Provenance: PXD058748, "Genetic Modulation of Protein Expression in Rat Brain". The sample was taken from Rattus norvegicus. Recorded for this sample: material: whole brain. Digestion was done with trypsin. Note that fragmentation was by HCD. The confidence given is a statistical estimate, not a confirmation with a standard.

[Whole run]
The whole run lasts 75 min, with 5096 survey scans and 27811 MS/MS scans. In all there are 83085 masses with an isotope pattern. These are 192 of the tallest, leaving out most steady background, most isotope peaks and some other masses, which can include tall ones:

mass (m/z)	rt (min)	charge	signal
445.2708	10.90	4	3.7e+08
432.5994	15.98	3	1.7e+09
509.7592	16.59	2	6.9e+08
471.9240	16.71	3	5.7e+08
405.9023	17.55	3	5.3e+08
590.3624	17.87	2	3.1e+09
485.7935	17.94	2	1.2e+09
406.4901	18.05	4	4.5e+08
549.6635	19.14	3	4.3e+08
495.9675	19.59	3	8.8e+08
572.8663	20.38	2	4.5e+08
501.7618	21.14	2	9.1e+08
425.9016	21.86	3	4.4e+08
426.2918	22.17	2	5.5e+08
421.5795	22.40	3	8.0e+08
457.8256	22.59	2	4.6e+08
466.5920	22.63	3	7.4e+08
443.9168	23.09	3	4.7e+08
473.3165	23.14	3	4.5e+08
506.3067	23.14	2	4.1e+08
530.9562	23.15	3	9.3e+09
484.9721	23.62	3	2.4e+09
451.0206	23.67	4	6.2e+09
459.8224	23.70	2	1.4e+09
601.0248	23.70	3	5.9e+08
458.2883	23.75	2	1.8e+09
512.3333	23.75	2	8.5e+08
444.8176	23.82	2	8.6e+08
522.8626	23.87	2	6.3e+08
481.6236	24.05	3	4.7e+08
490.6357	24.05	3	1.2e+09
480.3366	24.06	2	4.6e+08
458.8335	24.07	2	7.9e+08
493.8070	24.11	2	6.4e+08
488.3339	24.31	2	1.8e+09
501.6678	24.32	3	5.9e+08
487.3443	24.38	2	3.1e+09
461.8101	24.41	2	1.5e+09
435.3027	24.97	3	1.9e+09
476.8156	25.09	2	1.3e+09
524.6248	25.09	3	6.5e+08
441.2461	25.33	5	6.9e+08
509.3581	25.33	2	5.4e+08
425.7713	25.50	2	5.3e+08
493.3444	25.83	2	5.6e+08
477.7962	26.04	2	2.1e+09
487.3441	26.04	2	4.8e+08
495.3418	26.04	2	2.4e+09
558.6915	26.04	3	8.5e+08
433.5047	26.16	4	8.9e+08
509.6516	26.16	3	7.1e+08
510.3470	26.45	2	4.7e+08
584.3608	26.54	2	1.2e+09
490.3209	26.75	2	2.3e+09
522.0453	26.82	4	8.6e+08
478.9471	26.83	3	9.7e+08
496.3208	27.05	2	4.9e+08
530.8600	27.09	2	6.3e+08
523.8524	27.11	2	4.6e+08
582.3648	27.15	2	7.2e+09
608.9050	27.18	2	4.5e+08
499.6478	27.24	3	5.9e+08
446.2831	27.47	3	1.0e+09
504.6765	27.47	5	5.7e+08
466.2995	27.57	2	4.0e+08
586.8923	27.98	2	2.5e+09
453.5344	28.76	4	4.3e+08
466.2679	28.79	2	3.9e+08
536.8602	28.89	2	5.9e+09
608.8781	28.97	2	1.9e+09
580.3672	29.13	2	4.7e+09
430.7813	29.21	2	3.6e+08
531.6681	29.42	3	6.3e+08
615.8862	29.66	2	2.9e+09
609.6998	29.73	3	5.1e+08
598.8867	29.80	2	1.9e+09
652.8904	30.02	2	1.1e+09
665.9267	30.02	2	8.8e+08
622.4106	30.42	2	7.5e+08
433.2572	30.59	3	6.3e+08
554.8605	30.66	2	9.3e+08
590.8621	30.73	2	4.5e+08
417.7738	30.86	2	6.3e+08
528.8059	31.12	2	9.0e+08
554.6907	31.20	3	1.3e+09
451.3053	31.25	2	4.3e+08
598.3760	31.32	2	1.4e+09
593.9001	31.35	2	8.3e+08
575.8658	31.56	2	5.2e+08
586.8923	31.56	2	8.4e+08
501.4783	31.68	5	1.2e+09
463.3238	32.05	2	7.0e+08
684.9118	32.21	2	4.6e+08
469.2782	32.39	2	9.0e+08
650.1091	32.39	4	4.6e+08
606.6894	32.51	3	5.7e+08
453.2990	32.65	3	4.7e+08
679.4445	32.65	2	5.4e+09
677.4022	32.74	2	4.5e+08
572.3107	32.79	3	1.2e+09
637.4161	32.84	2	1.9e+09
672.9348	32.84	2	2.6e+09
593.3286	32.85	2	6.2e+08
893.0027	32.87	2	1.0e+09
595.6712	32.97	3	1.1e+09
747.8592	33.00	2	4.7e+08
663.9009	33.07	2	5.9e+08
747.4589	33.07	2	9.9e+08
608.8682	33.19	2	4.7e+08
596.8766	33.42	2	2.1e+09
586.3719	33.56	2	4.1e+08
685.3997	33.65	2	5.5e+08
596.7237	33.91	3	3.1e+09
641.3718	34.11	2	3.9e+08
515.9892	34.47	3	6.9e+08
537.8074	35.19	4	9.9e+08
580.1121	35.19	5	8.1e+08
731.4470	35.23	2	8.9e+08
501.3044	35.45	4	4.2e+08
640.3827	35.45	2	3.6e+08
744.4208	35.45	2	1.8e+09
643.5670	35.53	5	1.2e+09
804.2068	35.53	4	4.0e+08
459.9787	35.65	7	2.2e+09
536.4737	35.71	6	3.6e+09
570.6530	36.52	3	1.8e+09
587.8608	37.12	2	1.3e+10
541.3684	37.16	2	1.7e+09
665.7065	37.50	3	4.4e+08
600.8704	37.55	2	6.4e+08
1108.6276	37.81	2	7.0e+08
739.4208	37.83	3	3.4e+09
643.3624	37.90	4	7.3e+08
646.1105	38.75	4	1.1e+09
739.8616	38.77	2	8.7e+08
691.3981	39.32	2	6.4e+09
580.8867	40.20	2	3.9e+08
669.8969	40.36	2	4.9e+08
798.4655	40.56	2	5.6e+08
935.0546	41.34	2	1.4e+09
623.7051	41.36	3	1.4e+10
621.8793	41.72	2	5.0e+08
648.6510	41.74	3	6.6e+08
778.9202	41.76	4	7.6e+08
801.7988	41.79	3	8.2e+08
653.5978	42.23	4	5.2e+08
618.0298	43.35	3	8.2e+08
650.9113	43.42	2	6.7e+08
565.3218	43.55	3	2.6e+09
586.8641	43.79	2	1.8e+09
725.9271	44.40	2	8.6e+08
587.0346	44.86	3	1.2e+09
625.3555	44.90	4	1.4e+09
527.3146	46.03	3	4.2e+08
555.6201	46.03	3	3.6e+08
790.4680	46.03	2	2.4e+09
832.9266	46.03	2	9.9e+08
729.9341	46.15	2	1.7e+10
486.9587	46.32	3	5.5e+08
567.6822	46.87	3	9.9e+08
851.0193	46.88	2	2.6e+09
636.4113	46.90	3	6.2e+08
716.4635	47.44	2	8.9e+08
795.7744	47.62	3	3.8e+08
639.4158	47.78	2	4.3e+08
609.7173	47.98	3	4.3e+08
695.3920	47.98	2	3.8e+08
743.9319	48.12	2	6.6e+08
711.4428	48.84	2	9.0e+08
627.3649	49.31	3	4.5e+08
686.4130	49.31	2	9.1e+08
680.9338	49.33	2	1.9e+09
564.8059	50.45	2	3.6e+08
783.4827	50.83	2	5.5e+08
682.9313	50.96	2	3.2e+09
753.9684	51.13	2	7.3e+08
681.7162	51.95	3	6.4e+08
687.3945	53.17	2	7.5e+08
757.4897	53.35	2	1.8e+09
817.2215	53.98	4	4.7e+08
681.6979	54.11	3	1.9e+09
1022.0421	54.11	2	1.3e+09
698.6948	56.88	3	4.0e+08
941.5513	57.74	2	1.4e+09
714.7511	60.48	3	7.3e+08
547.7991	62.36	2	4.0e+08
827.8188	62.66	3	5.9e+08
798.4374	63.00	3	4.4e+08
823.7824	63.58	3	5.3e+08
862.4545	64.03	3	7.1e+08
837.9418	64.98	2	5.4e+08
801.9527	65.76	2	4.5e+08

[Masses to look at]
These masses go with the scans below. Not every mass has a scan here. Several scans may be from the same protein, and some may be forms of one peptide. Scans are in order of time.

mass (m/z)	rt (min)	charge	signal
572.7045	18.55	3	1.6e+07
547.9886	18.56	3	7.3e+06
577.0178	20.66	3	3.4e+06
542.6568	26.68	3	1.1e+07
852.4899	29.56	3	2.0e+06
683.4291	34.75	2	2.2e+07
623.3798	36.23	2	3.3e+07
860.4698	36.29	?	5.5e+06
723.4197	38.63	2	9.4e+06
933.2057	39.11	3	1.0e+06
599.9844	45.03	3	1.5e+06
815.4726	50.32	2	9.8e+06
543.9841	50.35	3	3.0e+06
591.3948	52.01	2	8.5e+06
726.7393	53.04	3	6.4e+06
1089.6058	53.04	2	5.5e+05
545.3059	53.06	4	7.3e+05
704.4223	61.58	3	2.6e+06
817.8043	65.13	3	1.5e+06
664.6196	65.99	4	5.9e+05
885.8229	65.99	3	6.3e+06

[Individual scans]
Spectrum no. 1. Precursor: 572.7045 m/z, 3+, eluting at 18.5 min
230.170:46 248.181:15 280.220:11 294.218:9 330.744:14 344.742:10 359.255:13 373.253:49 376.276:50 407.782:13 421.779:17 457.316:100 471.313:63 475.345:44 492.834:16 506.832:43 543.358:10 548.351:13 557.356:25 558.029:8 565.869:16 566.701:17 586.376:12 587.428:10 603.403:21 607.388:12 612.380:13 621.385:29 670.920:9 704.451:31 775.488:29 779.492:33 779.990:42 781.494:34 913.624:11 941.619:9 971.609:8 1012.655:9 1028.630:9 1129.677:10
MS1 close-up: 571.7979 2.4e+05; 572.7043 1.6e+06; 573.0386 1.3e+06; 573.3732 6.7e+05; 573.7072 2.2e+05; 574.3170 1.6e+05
Matched peaks: 376.276 (y1 +K(tmt)); 475.345 (y2 +V); 603.403 (y3 +Q); 704.451 (y4 +T); 775.488 (y5 +A); 971.609 (y7 +PV); 1028.630 (y8 +G); 1129.677 (y9 +T); 587.428 (b1 +(tmt)-K(tmt)); 294.218 (b1++); 344.742 (b2++ +T); 373.253 (b3++ +G); 421.779 (b4++ +P); 941.619 (b5 +V); 471.313 (b5++); 1012.655 (b6 +A); 506.832 (b6++); 557.356 (b7++ +T); 621.385 (b8++ +Q); 670.920 (b9++ +V); 586.376 (y3-NH3); 548.351 (b7-H2O++); 612.380 (b8-H2O++); 913.624 (a5); 566.701 (p-H2O+++); 230.170 (cleaved tag)
Best hit: (tmt)-K(tmt)TGPVATQVK(tmt)
Estimated confidence: 99%
From: Treacher Collins Franceschetti syndrome 1, homolog (Predicted), isoform CRA_a (Tcof1_predicted, A6IXE0)

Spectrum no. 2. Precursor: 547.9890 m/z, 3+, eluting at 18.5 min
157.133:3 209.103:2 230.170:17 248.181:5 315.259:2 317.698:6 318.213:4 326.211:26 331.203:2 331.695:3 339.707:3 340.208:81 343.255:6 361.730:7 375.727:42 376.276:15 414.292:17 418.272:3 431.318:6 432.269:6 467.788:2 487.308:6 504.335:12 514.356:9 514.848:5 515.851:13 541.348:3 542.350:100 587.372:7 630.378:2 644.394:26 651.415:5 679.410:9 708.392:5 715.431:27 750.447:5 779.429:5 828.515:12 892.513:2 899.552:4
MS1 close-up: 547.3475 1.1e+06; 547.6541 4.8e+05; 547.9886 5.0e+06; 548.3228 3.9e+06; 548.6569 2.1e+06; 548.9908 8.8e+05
Matched peaks: 376.276 (y1 +K(tmt)); 504.335 (y2 +Q); 708.392 (y4 +GM(ox)); 779.429 (y5 +A); 892.513 (y6 +L); 343.255 (b1 +(tmt)-L); 414.292 (b2 +A); 542.350 (b3 +Q); 679.410 (b4 +H); 340.208 (b4++); 750.447 (b5 +A); 375.727 (b5++); 432.269 (b6++ +L); 467.788 (b7++ +A); 487.308 (y2-NH3); 587.372 (y3-CH4SO); 644.394 (y4-CH4SO); 715.431 (y5-CH4SO); 828.515 (y6-CH4SO); 899.552 (y7-CH4SO); 331.203 (b4-H2O++); 331.695 (b4-NH3++); 315.259 (a1); 514.356 (a3); 651.415 (a4); 209.103 (internal HA); 230.170 (cleaved tag)
Best hit: (tmt)-LAQHALAGM(ox)QK(tmt)
Estimated confidence: 99%
From: ARFGEF family member 3 (Arfgef3, A0A8I5ZMK5)

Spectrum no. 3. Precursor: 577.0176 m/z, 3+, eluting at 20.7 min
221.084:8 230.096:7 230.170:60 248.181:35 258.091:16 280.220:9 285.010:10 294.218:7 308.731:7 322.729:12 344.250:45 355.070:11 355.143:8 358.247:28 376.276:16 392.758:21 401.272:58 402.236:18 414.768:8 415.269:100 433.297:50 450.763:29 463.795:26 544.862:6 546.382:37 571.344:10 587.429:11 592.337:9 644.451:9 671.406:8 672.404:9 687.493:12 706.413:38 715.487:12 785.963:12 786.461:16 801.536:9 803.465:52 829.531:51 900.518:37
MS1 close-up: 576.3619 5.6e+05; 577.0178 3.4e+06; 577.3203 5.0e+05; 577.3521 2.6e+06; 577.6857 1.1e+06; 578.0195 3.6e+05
Matched peaks: 376.276 (y1 +K(tmt)); 433.297 (y2 +G); 546.382 (y3 +L); 706.413 (y4 +C(cam)); 803.465 (y5 +P); 402.236 (y5++); 900.518 (y6 +P); 450.763 (y6++); 587.429 (b1 +(tmt)-K(tmt)); 294.218 (b1++); 644.451 (b2 +G); 322.729 (b2++); 715.487 (b3 +A); 358.247 (b3++); 829.531 (b4 +N); 415.269 (b4++); 463.795 (b5++ +P); 592.337 (b7++ +PC(cam)); 687.493 (a3); 801.536 (a4); 571.344 (p-NH3+++); 230.096 (internal PC(cam)-CO); 258.091 (internal PC(cam)); 355.143 (internal PPC(cam)); 230.170 (cleaved tag)
Best hit: (tmt)-K(tmt)GANPPC(cam)LGK(tmt)
Estimated confidence: 99%
From: Treacher Collins Franceschetti syndrome 1, homolog (Predicted), isoform CRA_a (Tcof1_predicted, A6IXE0)

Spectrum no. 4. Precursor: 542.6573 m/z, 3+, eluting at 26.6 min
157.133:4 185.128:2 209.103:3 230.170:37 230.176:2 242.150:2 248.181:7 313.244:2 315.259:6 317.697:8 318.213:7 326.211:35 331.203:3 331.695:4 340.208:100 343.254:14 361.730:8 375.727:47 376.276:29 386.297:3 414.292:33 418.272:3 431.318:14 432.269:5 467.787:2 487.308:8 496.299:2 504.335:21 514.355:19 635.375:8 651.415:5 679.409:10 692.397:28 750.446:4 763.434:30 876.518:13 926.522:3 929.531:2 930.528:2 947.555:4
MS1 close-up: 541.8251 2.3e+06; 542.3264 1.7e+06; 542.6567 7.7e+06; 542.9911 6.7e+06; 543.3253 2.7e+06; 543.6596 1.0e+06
Against scan 2, this peptide measures about 16.00 Da lighter. The peaks in common include that scan's b4, b4++, b5, b5++, b6++, b7++, y1 and y2. Moved by the same mass: scan 2's y4 to 692.397, y5 to 763.434, y6 to 876.518.
Matched peaks: 376.276 (y1 +K(tmt)); 504.335 (y2 +Q); 635.375 (y3 +M); 692.397 (y4 +G); 763.434 (y5 +A); 876.518 (y6 +L); 947.555 (y7 +A); 343.254 (b1 +(tmt)-L); 414.292 (b2 +A); 679.409 (b4 +QH); 340.208 (b4++); 750.446 (b5 +A); 375.727 (b5++); 432.269 (b6++ +L); 467.787 (b7++ +A); 496.299 (b8++ +G); 487.308 (y2-NH3); 930.528 (y7-NH3); 331.203 (b4-H2O++); 331.695 (b4-NH3++); 315.259 (a1); 386.297 (a2); 514.355 (a3); 651.415 (a4); 157.133 (internal AL-CO); 185.128 (internal AL); 209.103 (internal HA); 242.150 (internal LAG); 230.170 (cleaved tag)
Best hit: (tmt)-LAQHALAGMQK(tmt)
Estimated confidence: 99%
From: ARFGEF family member 3 (Arfgef3, A0A8I5ZMK5)

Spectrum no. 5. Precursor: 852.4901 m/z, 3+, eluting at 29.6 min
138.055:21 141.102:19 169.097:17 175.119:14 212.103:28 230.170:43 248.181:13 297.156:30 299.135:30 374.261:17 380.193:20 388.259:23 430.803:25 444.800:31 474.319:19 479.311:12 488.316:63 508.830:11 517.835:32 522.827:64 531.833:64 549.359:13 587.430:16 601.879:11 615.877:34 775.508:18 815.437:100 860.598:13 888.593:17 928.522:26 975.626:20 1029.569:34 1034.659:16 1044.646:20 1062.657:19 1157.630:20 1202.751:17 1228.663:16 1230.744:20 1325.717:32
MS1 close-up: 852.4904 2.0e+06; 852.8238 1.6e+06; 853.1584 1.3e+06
Matched peaks: 175.119 (y1 +R); 815.437 (y7); 928.522 (y8 +L); 1029.569 (y9 +T); 1157.630 (y10 +Q); 1228.663 (y11 +A); 1325.717 (y12 +P); 587.430 (b1 +(tmt)-K(tmt)); 775.508 (b3 +ST); 388.259 (b3++); 888.593 (b4 +L); 444.800 (b4++); 975.626 (b5 +S); 488.316 (b5++); 1062.657 (b6 +S); 531.833 (b6++); 1230.744 (b8 +PA); 615.877 (b8++); 479.311 (b5-H2O++); 1044.646 (b6-H2O); 522.827 (b6-H2O++); 860.598 (a4); 1034.659 (a6); 1202.751 (a8); 141.102 (internal PA-CO); 169.097 (internal PA); 212.103 (internal PN); 297.156 (internal PAQ); 299.135 (internal PNS); 230.170 (cleaved tag)
Best hit: (tmt)-K(tmt)STLSSPAPAQTLPNSITQR
Estimated confidence: 99%
From: Treacher Collins Franceschetti syndrome 1, homolog (Predicted), isoform CRA_a (Tcof1_predicted, A6IXE0)

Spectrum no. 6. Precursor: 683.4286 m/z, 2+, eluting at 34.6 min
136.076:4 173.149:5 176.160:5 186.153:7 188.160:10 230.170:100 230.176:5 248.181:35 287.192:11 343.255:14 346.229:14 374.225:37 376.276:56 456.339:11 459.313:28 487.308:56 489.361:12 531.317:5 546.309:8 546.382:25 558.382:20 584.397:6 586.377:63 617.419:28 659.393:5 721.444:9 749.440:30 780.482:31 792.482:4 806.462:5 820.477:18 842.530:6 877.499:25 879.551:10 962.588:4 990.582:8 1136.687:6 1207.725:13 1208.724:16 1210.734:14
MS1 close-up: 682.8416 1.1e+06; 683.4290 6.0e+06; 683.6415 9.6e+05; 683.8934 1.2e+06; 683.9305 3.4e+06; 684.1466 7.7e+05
Matched peaks: 376.276 (y1 +K(tmt)); 489.361 (y2 +I); 546.382 (y3 +G); 617.419 (y4 +A); 780.482 (y5 +Y); 879.551 (y6 +V); 287.192 (b1 +(tmt)-G); 374.225 (b2 +S); 487.308 (b3 +L); 586.377 (b4 +V); 749.440 (b5 +Y); 820.477 (b6 +A); 877.499 (b7 +G); 990.582 (b8 +I); 346.229 (a2); 459.313 (a3); 558.382 (a4); 721.444 (a5); 792.482 (a6); 962.588 (a8); 136.076 (imm(Y)); 230.170 (cleaved tag)
Best hit: (tmt)-GSLVYAGIK(tmt)
Estimated confidence: 99%
From: Meiosis regulator for oocyte development (Mios, D3Z9C0)

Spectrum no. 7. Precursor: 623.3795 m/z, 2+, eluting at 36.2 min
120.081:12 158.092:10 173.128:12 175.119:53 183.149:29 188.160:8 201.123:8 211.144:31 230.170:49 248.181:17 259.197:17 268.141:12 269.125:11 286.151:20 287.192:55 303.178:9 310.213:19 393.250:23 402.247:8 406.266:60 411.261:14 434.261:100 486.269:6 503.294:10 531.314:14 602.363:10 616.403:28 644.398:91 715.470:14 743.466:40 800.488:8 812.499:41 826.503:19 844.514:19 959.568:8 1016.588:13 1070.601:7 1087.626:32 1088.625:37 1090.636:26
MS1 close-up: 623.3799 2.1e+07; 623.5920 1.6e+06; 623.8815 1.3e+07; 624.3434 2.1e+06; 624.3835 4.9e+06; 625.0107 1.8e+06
Matched peaks: 175.119 (y1 +R); 303.178 (y2 +Q); 402.247 (y3 +V); 503.294 (y4 +T); 602.363 (y5 +V); 812.499 (y7 +PL); 959.568 (y8 +F); 287.192 (b1 +(tmt)-G); 434.261 (b2 +F); 531.314 (b3 +P); 644.398 (b4 +L); 743.466 (b5 +V); 844.514 (b6 +T); 158.092 (y1-NH3); 286.151 (y2-NH3); 486.269 (y4-NH3); 826.503 (b6-H2O); 259.197 (a1); 406.266 (a2); 616.403 (a4); 715.470 (a5); 173.128 (internal VT-CO); 183.149 (internal PL-CO); 201.123 (internal VT); 211.144 (internal PL); 310.213 (internal PLV); 411.261 (internal PLVT); 120.081 (imm(F)); 230.170 (cleaved tag)
Best hit: (tmt)-GFPLVTVQR
Estimated confidence: 99%
From: Leucyl-cystinyl aminopeptidase (Lnpep, P97629)

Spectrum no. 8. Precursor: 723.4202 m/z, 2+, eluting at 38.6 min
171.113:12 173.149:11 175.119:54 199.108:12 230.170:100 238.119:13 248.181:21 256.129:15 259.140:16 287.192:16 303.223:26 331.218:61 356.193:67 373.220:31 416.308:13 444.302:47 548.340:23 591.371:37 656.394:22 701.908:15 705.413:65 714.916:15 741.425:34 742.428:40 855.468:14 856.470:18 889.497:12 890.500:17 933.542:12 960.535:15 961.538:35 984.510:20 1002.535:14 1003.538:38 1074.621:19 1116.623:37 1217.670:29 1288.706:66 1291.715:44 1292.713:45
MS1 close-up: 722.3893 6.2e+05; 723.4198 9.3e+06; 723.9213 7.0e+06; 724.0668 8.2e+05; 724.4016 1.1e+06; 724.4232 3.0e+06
Matched peaks: 175.119 (y1 +R); 373.220 (y3 +PT); 741.425 (y7); 855.468 (y8 +N); 1002.535 (y9 +F); 331.218 (b1 +(tmt)-T); 444.302 (b2 +L); 591.371 (b3 +F); 705.413 (b4 +N); 889.497 (b6 +PS); 960.535 (b7 +A); 259.140 (y2-NH3); 356.193 (y3-NH3); 303.223 (a1); 416.308 (a2); 171.113 (internal PT-CO); 199.108 (internal PT); 238.119 (internal PSA-H2O); 256.129 (internal PSA); 230.170 (cleaved tag)
Best hit: (tmt)-TLFNPSALPTR
Estimated confidence: 99%
From: Cationic amino acid transporter 2 (Slc7a2, B5D5N9)

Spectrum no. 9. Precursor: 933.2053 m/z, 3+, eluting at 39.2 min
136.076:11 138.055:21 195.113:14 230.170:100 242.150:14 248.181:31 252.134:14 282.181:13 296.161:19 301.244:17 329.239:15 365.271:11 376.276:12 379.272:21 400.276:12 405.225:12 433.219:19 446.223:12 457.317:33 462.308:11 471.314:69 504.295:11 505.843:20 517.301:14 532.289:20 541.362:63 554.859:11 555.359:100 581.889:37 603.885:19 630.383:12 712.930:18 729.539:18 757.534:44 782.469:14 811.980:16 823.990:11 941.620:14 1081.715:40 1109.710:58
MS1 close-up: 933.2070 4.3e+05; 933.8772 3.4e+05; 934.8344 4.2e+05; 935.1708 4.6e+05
Matched peaks: 400.276 (b2 +(tmt)-GI); 757.534 (b3 +K(tmt)); 379.272 (b3++); 941.620 (b5 +PS); 471.314 (b5++); 1109.710 (b7 +PA); 555.359 (b7++); 603.885 (b8++ +P); 782.469 (b11++ +PPY); 242.150 (y2-H2O); 462.308 (b5-H2O++); 823.990 (b12-H2O++); 729.539 (a3); 1081.715 (a7); 296.161 (internal TPP); 433.219 (internal PPTH); 532.289 (internal PPTHV); 136.076 (imm(Y)); 230.170 (cleaved tag)
Best hit: (tmt)-GIK(tmt)PSPAPPPYTPPTHVLQTQI
Estimated confidence: 90%
From: Copine-8 (Cpne8, B5DEX3)

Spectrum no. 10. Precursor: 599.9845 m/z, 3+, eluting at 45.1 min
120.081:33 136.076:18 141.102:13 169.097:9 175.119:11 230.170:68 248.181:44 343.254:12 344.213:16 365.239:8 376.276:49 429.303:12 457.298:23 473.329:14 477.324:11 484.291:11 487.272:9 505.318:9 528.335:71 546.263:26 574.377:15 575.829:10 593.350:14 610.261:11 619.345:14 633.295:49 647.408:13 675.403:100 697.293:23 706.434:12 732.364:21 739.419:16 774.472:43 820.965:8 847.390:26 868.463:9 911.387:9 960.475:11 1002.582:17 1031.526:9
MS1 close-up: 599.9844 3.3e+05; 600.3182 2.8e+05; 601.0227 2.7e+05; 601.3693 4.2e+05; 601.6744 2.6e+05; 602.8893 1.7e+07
Matched peaks: 175.119 (y1 +R); 610.261 (y6); 697.293 (y7 +S); 911.387 (y9 +DV); 344.213 (b1 +(tmt)-N); 457.298 (b2 +I); 528.335 (b3 +A); 675.403 (b4 +F); 774.472 (b5 +V); 1002.582 (b7 +ID); 546.263 (y6-CH4SO); 633.295 (y7-CH4SO); 732.364 (y8-CH4SO); 847.390 (y9-CH4SO); 960.475 (y10-CH4SO); 429.303 (a2); 647.408 (a4); 120.081 (imm(F)); 230.170 (cleaved tag)
Best hit: (tmt)-NIAFVIDVSGSM(ox)SGR
Estimated confidence: 99%
From: Inter-alpha-trypsin inhibitor heavy chain H3 (Itih3, Q63416)

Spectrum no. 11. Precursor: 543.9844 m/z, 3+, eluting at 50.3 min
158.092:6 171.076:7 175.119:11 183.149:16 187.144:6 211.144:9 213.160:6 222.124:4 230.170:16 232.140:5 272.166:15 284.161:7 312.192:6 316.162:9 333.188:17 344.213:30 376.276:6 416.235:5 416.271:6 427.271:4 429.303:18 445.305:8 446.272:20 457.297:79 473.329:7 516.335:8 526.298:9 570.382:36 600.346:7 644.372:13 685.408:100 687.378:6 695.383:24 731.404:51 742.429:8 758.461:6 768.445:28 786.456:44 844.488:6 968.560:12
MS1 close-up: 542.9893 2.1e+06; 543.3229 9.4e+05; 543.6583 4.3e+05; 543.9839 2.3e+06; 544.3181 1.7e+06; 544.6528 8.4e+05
Matched peaks: 175.119 (y1 +R); 232.140 (y2 +G); 333.188 (y3 +T); 446.272 (y4 +L); 272.166 (y5++ +P); 644.372 (y6 +T); 731.404 (y7 +S); 844.488 (y8 +L); 344.213 (b1 +(tmt)-N); 457.297 (b2 +L); 570.382 (b3 +I); 685.408 (b4 +D); 786.456 (b5 +T); 158.092 (y1-NH3); 316.162 (y3-NH3); 526.298 (y5-NH3); 768.445 (b5-H2O); 968.560 (b7-H2O); 429.303 (a2); 758.461 (a5); 183.149 (internal PL-CO); 211.144 (internal PL); 312.192 (internal TPL); 230.170 (cleaved tag)
Best hit: (tmt)-NLIDTLSTPLTGR
Estimated confidence: 99%
From: ARFGEF family member 3 (Arfgef3, A0A8I5ZMK5)

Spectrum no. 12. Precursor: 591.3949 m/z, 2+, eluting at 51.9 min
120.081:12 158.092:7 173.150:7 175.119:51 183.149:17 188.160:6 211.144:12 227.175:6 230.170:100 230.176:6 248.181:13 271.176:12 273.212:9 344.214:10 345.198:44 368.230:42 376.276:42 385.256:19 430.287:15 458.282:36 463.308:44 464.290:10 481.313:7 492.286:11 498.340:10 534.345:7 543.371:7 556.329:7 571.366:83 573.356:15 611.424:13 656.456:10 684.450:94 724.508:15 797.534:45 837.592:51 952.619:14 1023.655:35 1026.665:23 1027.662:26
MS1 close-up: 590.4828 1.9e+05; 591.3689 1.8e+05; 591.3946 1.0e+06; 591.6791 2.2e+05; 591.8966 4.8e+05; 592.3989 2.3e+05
Matched peaks: 175.119 (y1 +R); 385.256 (y3 +PL); 498.340 (y4 +L); 611.424 (y5 +L); 724.508 (y6 +L); 837.592 (y7 +I); 345.198 (b1 +(tmt)-D); 458.282 (b2 +I); 571.366 (b3 +L); 684.450 (b4 +L); 797.534 (b5 +L); 158.092 (y1-NH3); 271.176 (y2-NH3); 368.230 (y3-NH3); 481.313 (y4-NH3); 430.287 (a2); 543.371 (a3); 656.456 (a4); 183.149 (internal LP-CO); 211.144 (internal LP); 227.175 (internal IL); 230.170 (cleaved tag)
Best hit: (tmt)-DILLLPLR
Estimated confidence: 99%
From: Ras and Rab interactor 1 (Rin1, M0R999)

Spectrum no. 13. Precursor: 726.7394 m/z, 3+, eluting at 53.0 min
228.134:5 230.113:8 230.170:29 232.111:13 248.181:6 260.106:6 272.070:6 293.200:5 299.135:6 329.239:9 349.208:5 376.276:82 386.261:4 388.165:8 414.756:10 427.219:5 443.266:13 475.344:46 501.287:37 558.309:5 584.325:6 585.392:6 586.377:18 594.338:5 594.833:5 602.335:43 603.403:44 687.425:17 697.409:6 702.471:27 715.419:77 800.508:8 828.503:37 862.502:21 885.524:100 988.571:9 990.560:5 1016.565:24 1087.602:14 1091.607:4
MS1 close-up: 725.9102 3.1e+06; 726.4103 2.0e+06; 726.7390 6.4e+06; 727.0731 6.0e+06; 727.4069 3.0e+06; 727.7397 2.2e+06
Matched peaks: 376.276 (y1 +K(tmt)); 475.344 (y2 +V); 603.403 (y3 +Q); 702.471 (y4 +V); 862.502 (y5 +C(cam)); 990.560 (y6 +Q); 1091.607 (y7 +T); 329.239 (b1 +(tmt)-V); 386.261 (b2 +G); 501.287 (b3 +D); 602.335 (b4 +T); 715.419 (b5 +L); 828.503 (b6 +L); 885.524 (b7 +G); 1016.565 (b8 +M); 1087.602 (b9 +A); 585.392 (y3-H2O); 586.377 (y3-NH3); 584.325 (b4-H2O); 697.409 (b5-H2O); 687.425 (a5); 800.508 (a6); 988.571 (a8); 228.134 (internal VQ); 230.113 (internal TQ); 232.111 (internal C(cam)V-CO); 260.106 (internal C(cam)V); 388.165 (internal QC(cam)V); 230.170 (cleaved tag)
Best hit: (tmt)-VGDTLLGMATQC(cam)VQVK(tmt)
Estimated confidence: 99%
From: Protein argonaute-1 (Ago1, A0A8I5Y871)

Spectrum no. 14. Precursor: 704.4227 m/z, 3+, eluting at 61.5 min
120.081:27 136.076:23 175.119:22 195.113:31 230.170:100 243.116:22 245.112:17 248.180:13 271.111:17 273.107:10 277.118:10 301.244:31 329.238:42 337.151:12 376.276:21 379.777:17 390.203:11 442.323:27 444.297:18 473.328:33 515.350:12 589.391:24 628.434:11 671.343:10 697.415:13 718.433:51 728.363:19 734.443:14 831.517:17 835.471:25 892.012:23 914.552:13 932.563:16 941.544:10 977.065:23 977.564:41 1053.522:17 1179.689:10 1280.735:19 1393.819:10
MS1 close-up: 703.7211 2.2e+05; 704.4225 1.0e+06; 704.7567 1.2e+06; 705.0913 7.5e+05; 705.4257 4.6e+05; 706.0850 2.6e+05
Matched peaks: 175.119 (y1 +R); 379.777 (y4++ +LLK(tmt)); 444.297 (y5++ +E); 1179.689 (y7 +YE); 1280.735 (y8 +T); 1393.819 (y9 +L); 697.415 (y9++); 835.471 (y11++ +FE); 892.012 (y12++ +I); 329.238 (b1 +(tmt)-V); 442.323 (b2 +I); 589.391 (b3 +F); 718.433 (b4 +E); 831.517 (b5 +L); 932.563 (b6 +T); 515.350 (y2-NH3); 628.434 (y3-NH3); 914.552 (b6-H2O); 301.244 (a1); 277.118 (internal FE); 390.203 (internal IFE); 120.081 (imm(F)); 136.076 (imm(Y)); 230.170 (cleaved tag)
Best hit: (tmt)-VIFELTYEELLK(tmt)R
Estimated confidence: 99%
From: Inter-alpha-trypsin inhibitor heavy chain H3 (Itih3, Q63416)

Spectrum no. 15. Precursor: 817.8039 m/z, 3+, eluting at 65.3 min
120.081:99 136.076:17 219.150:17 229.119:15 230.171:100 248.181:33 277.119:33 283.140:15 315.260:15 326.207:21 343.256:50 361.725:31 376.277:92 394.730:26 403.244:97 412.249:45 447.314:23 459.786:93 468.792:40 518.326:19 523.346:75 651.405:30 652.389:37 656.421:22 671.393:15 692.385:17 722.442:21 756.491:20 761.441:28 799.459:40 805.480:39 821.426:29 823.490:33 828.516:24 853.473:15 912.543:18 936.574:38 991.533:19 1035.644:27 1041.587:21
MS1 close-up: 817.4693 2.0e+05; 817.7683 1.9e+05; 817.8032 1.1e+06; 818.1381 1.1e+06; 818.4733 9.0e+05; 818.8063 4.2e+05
Matched peaks: 376.277 (y1 +K(tmt)); 523.346 (y2 +F); 652.389 (y3 +E); 799.459 (y4 +F); 912.543 (y5 +L); 1041.587 (y6 +E); 343.256 (b1 +(tmt)-I); 651.405 (b4 +PPN); 722.442 (b5 +A); 823.490 (b6 +T); 936.574 (b7 +L); 1035.644 (b8 +V); 805.480 (b6-H2O); 315.260 (a1); 229.119 (internal EV); 277.119 (internal FE); 283.140 (internal PNA); 120.081 (imm(F)); 230.171 (cleaved tag)
Best hit: (tmt)-IPPNATLVFEVELFEFK(tmt)
Estimated confidence: 99%
From: Peptidyl-prolyl cis-trans isomerase FKBP4 (Fkbp4, Q9QVC8)

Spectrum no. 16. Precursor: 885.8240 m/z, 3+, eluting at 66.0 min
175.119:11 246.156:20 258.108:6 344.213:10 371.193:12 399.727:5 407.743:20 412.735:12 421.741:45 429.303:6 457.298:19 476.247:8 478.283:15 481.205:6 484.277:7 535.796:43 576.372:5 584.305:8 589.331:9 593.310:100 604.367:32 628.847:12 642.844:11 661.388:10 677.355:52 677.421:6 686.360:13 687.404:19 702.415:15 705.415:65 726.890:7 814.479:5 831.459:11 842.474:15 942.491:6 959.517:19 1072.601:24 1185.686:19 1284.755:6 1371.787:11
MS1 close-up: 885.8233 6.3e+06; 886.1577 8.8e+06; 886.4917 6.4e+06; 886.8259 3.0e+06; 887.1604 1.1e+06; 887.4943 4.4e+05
Matched peaks: 175.119 (y1 +R); 246.156 (y2 +A); 476.247 (y4 +TE); 589.331 (y5 +I); 702.415 (y6 +I); 831.459 (y7 +E); 959.517 (y8 +Q); 1072.601 (y9 +L); 1185.686 (y10 +L); 1284.755 (y11 +V); 1371.787 (y12 +S); 344.213 (b1 +(tmt)-N); 457.298 (b2 +L); 604.367 (b3 +F); 705.415 (b4 +T); 842.474 (b5 +H); 421.741 (b5++); 478.283 (b6++ +L); 535.796 (b7++ +D); 593.310 (b8++ +D); 642.844 (b9++ +V); 686.360 (b10++ +S); 942.491 (y8-NH3); 687.404 (b4-H2O); 412.735 (b5-H2O++); 584.305 (b8-H2O++); 677.355 (b10-H2O++); 726.890 (b11-H2O++); 429.303 (a2); 576.372 (a3); 677.421 (a4); 814.479 (a5); 258.108 (internal QE); 371.193 (internal LQE); 481.205 (internal HLDD); 484.277 (internal LLQE)
Best hit: (tmt)-NLFTHLDDVSVLLQEIITEAR
Estimated confidence: 99%
From: cGMP-dependent 3',5'-cyclic phosphodiesterase (Pde2a, Q01062)

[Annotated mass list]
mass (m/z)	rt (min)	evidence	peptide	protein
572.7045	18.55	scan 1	(tmt)-K(tmt)TGPVATQVK(tmt)	Treacher Collins Franceschetti syndrome 1, homolog (Predicted), isoform CRA_a (A6IXE0)
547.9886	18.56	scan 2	(tmt)-LAQHALAGM(ox)QK(tmt)	Arfgef3
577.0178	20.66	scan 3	(tmt)-K(tmt)GANPPC(cam)LGK(tmt)	Treacher Collins Franceschetti syndrome 1, homolog (Predicted), isoform CRA_a (A6IXE0)
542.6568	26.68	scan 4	(tmt)-LAQHALAGMQK(tmt)	Arfgef3
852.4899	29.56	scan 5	(tmt)-K(tmt)STLSSPAPAQTLPNSITQR	Treacher Collins Franceschetti syndrome 1, homolog (Predicted), isoform CRA_a (A6IXE0)
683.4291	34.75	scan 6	(tmt)-GSLVYAGIK(tmt)	Mios
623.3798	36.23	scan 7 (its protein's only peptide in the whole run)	(tmt)-GFPLVTVQR	Lnpep (rests on one peptide)
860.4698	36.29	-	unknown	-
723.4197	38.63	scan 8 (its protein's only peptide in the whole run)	(tmt)-TLFNPSALPTR	Slc7a2 (rests on one peptide)
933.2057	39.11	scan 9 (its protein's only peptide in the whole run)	(tmt)-GIK(tmt)PSPAPPPYTPPTHVLQTQI	Cpne8 (rests on one peptide)
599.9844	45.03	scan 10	(tmt)-NIAFVIDVSGSM(ox)SGR	Itih3
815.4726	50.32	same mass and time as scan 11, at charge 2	(tmt)-NLIDTLSTPLTGR	Arfgef3
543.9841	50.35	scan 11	(tmt)-NLIDTLSTPLTGR	Arfgef3
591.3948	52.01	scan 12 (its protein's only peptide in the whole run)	(tmt)-DILLLPLR	Rin1 (rests on one peptide)
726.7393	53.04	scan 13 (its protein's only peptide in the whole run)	(tmt)-VGDTLLGMATQC(cam)VQVK(tmt)	Ago1 (rests on one peptide)
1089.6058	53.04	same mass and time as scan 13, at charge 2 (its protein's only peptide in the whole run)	(tmt)-VGDTLLGMATQC(cam)VQVK(tmt)	Ago1 (rests on one peptide)
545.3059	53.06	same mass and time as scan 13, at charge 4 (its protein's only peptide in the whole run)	(tmt)-VGDTLLGMATQC(cam)VQVK(tmt)	Ago1 (rests on one peptide)
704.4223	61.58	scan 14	(tmt)-VIFELTYEELLK(tmt)R	Itih3
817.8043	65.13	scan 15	(tmt)-IPPNATLVFEVELFEFK(tmt)	Fkbp4
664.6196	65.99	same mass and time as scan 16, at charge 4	(tmt)-NLFTHLDDVSVLLQEIITEAR	Pde2a
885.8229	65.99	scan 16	(tmt)-NLFTHLDDVSVLLQEIITEAR	Pde2a

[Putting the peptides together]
- Scans 1, 3 and 5: 3 peptides of Treacher Collins Franceschetti syndrome 1, homolog (Predicted), isoform CRA_a (Tcof1_predicted, A6IXE0). These scans cover residues 444-453, 502-511 and 1160-1179 of its 1395 residues.
- Scans 2, 4 and 11: 2 peptides of ARFGEF family member 3 (Arfgef3, A0A8I5ZMK5). These scans cover residues 64-74 and 867-879 of its 2171 residues.
- Scans 10 and 14: 2 peptides of Inter-alpha-trypsin inhibitor heavy chain H3 (Itih3, Q63416). These scans cover residues 150-162 and 284-298 of its 887 residues.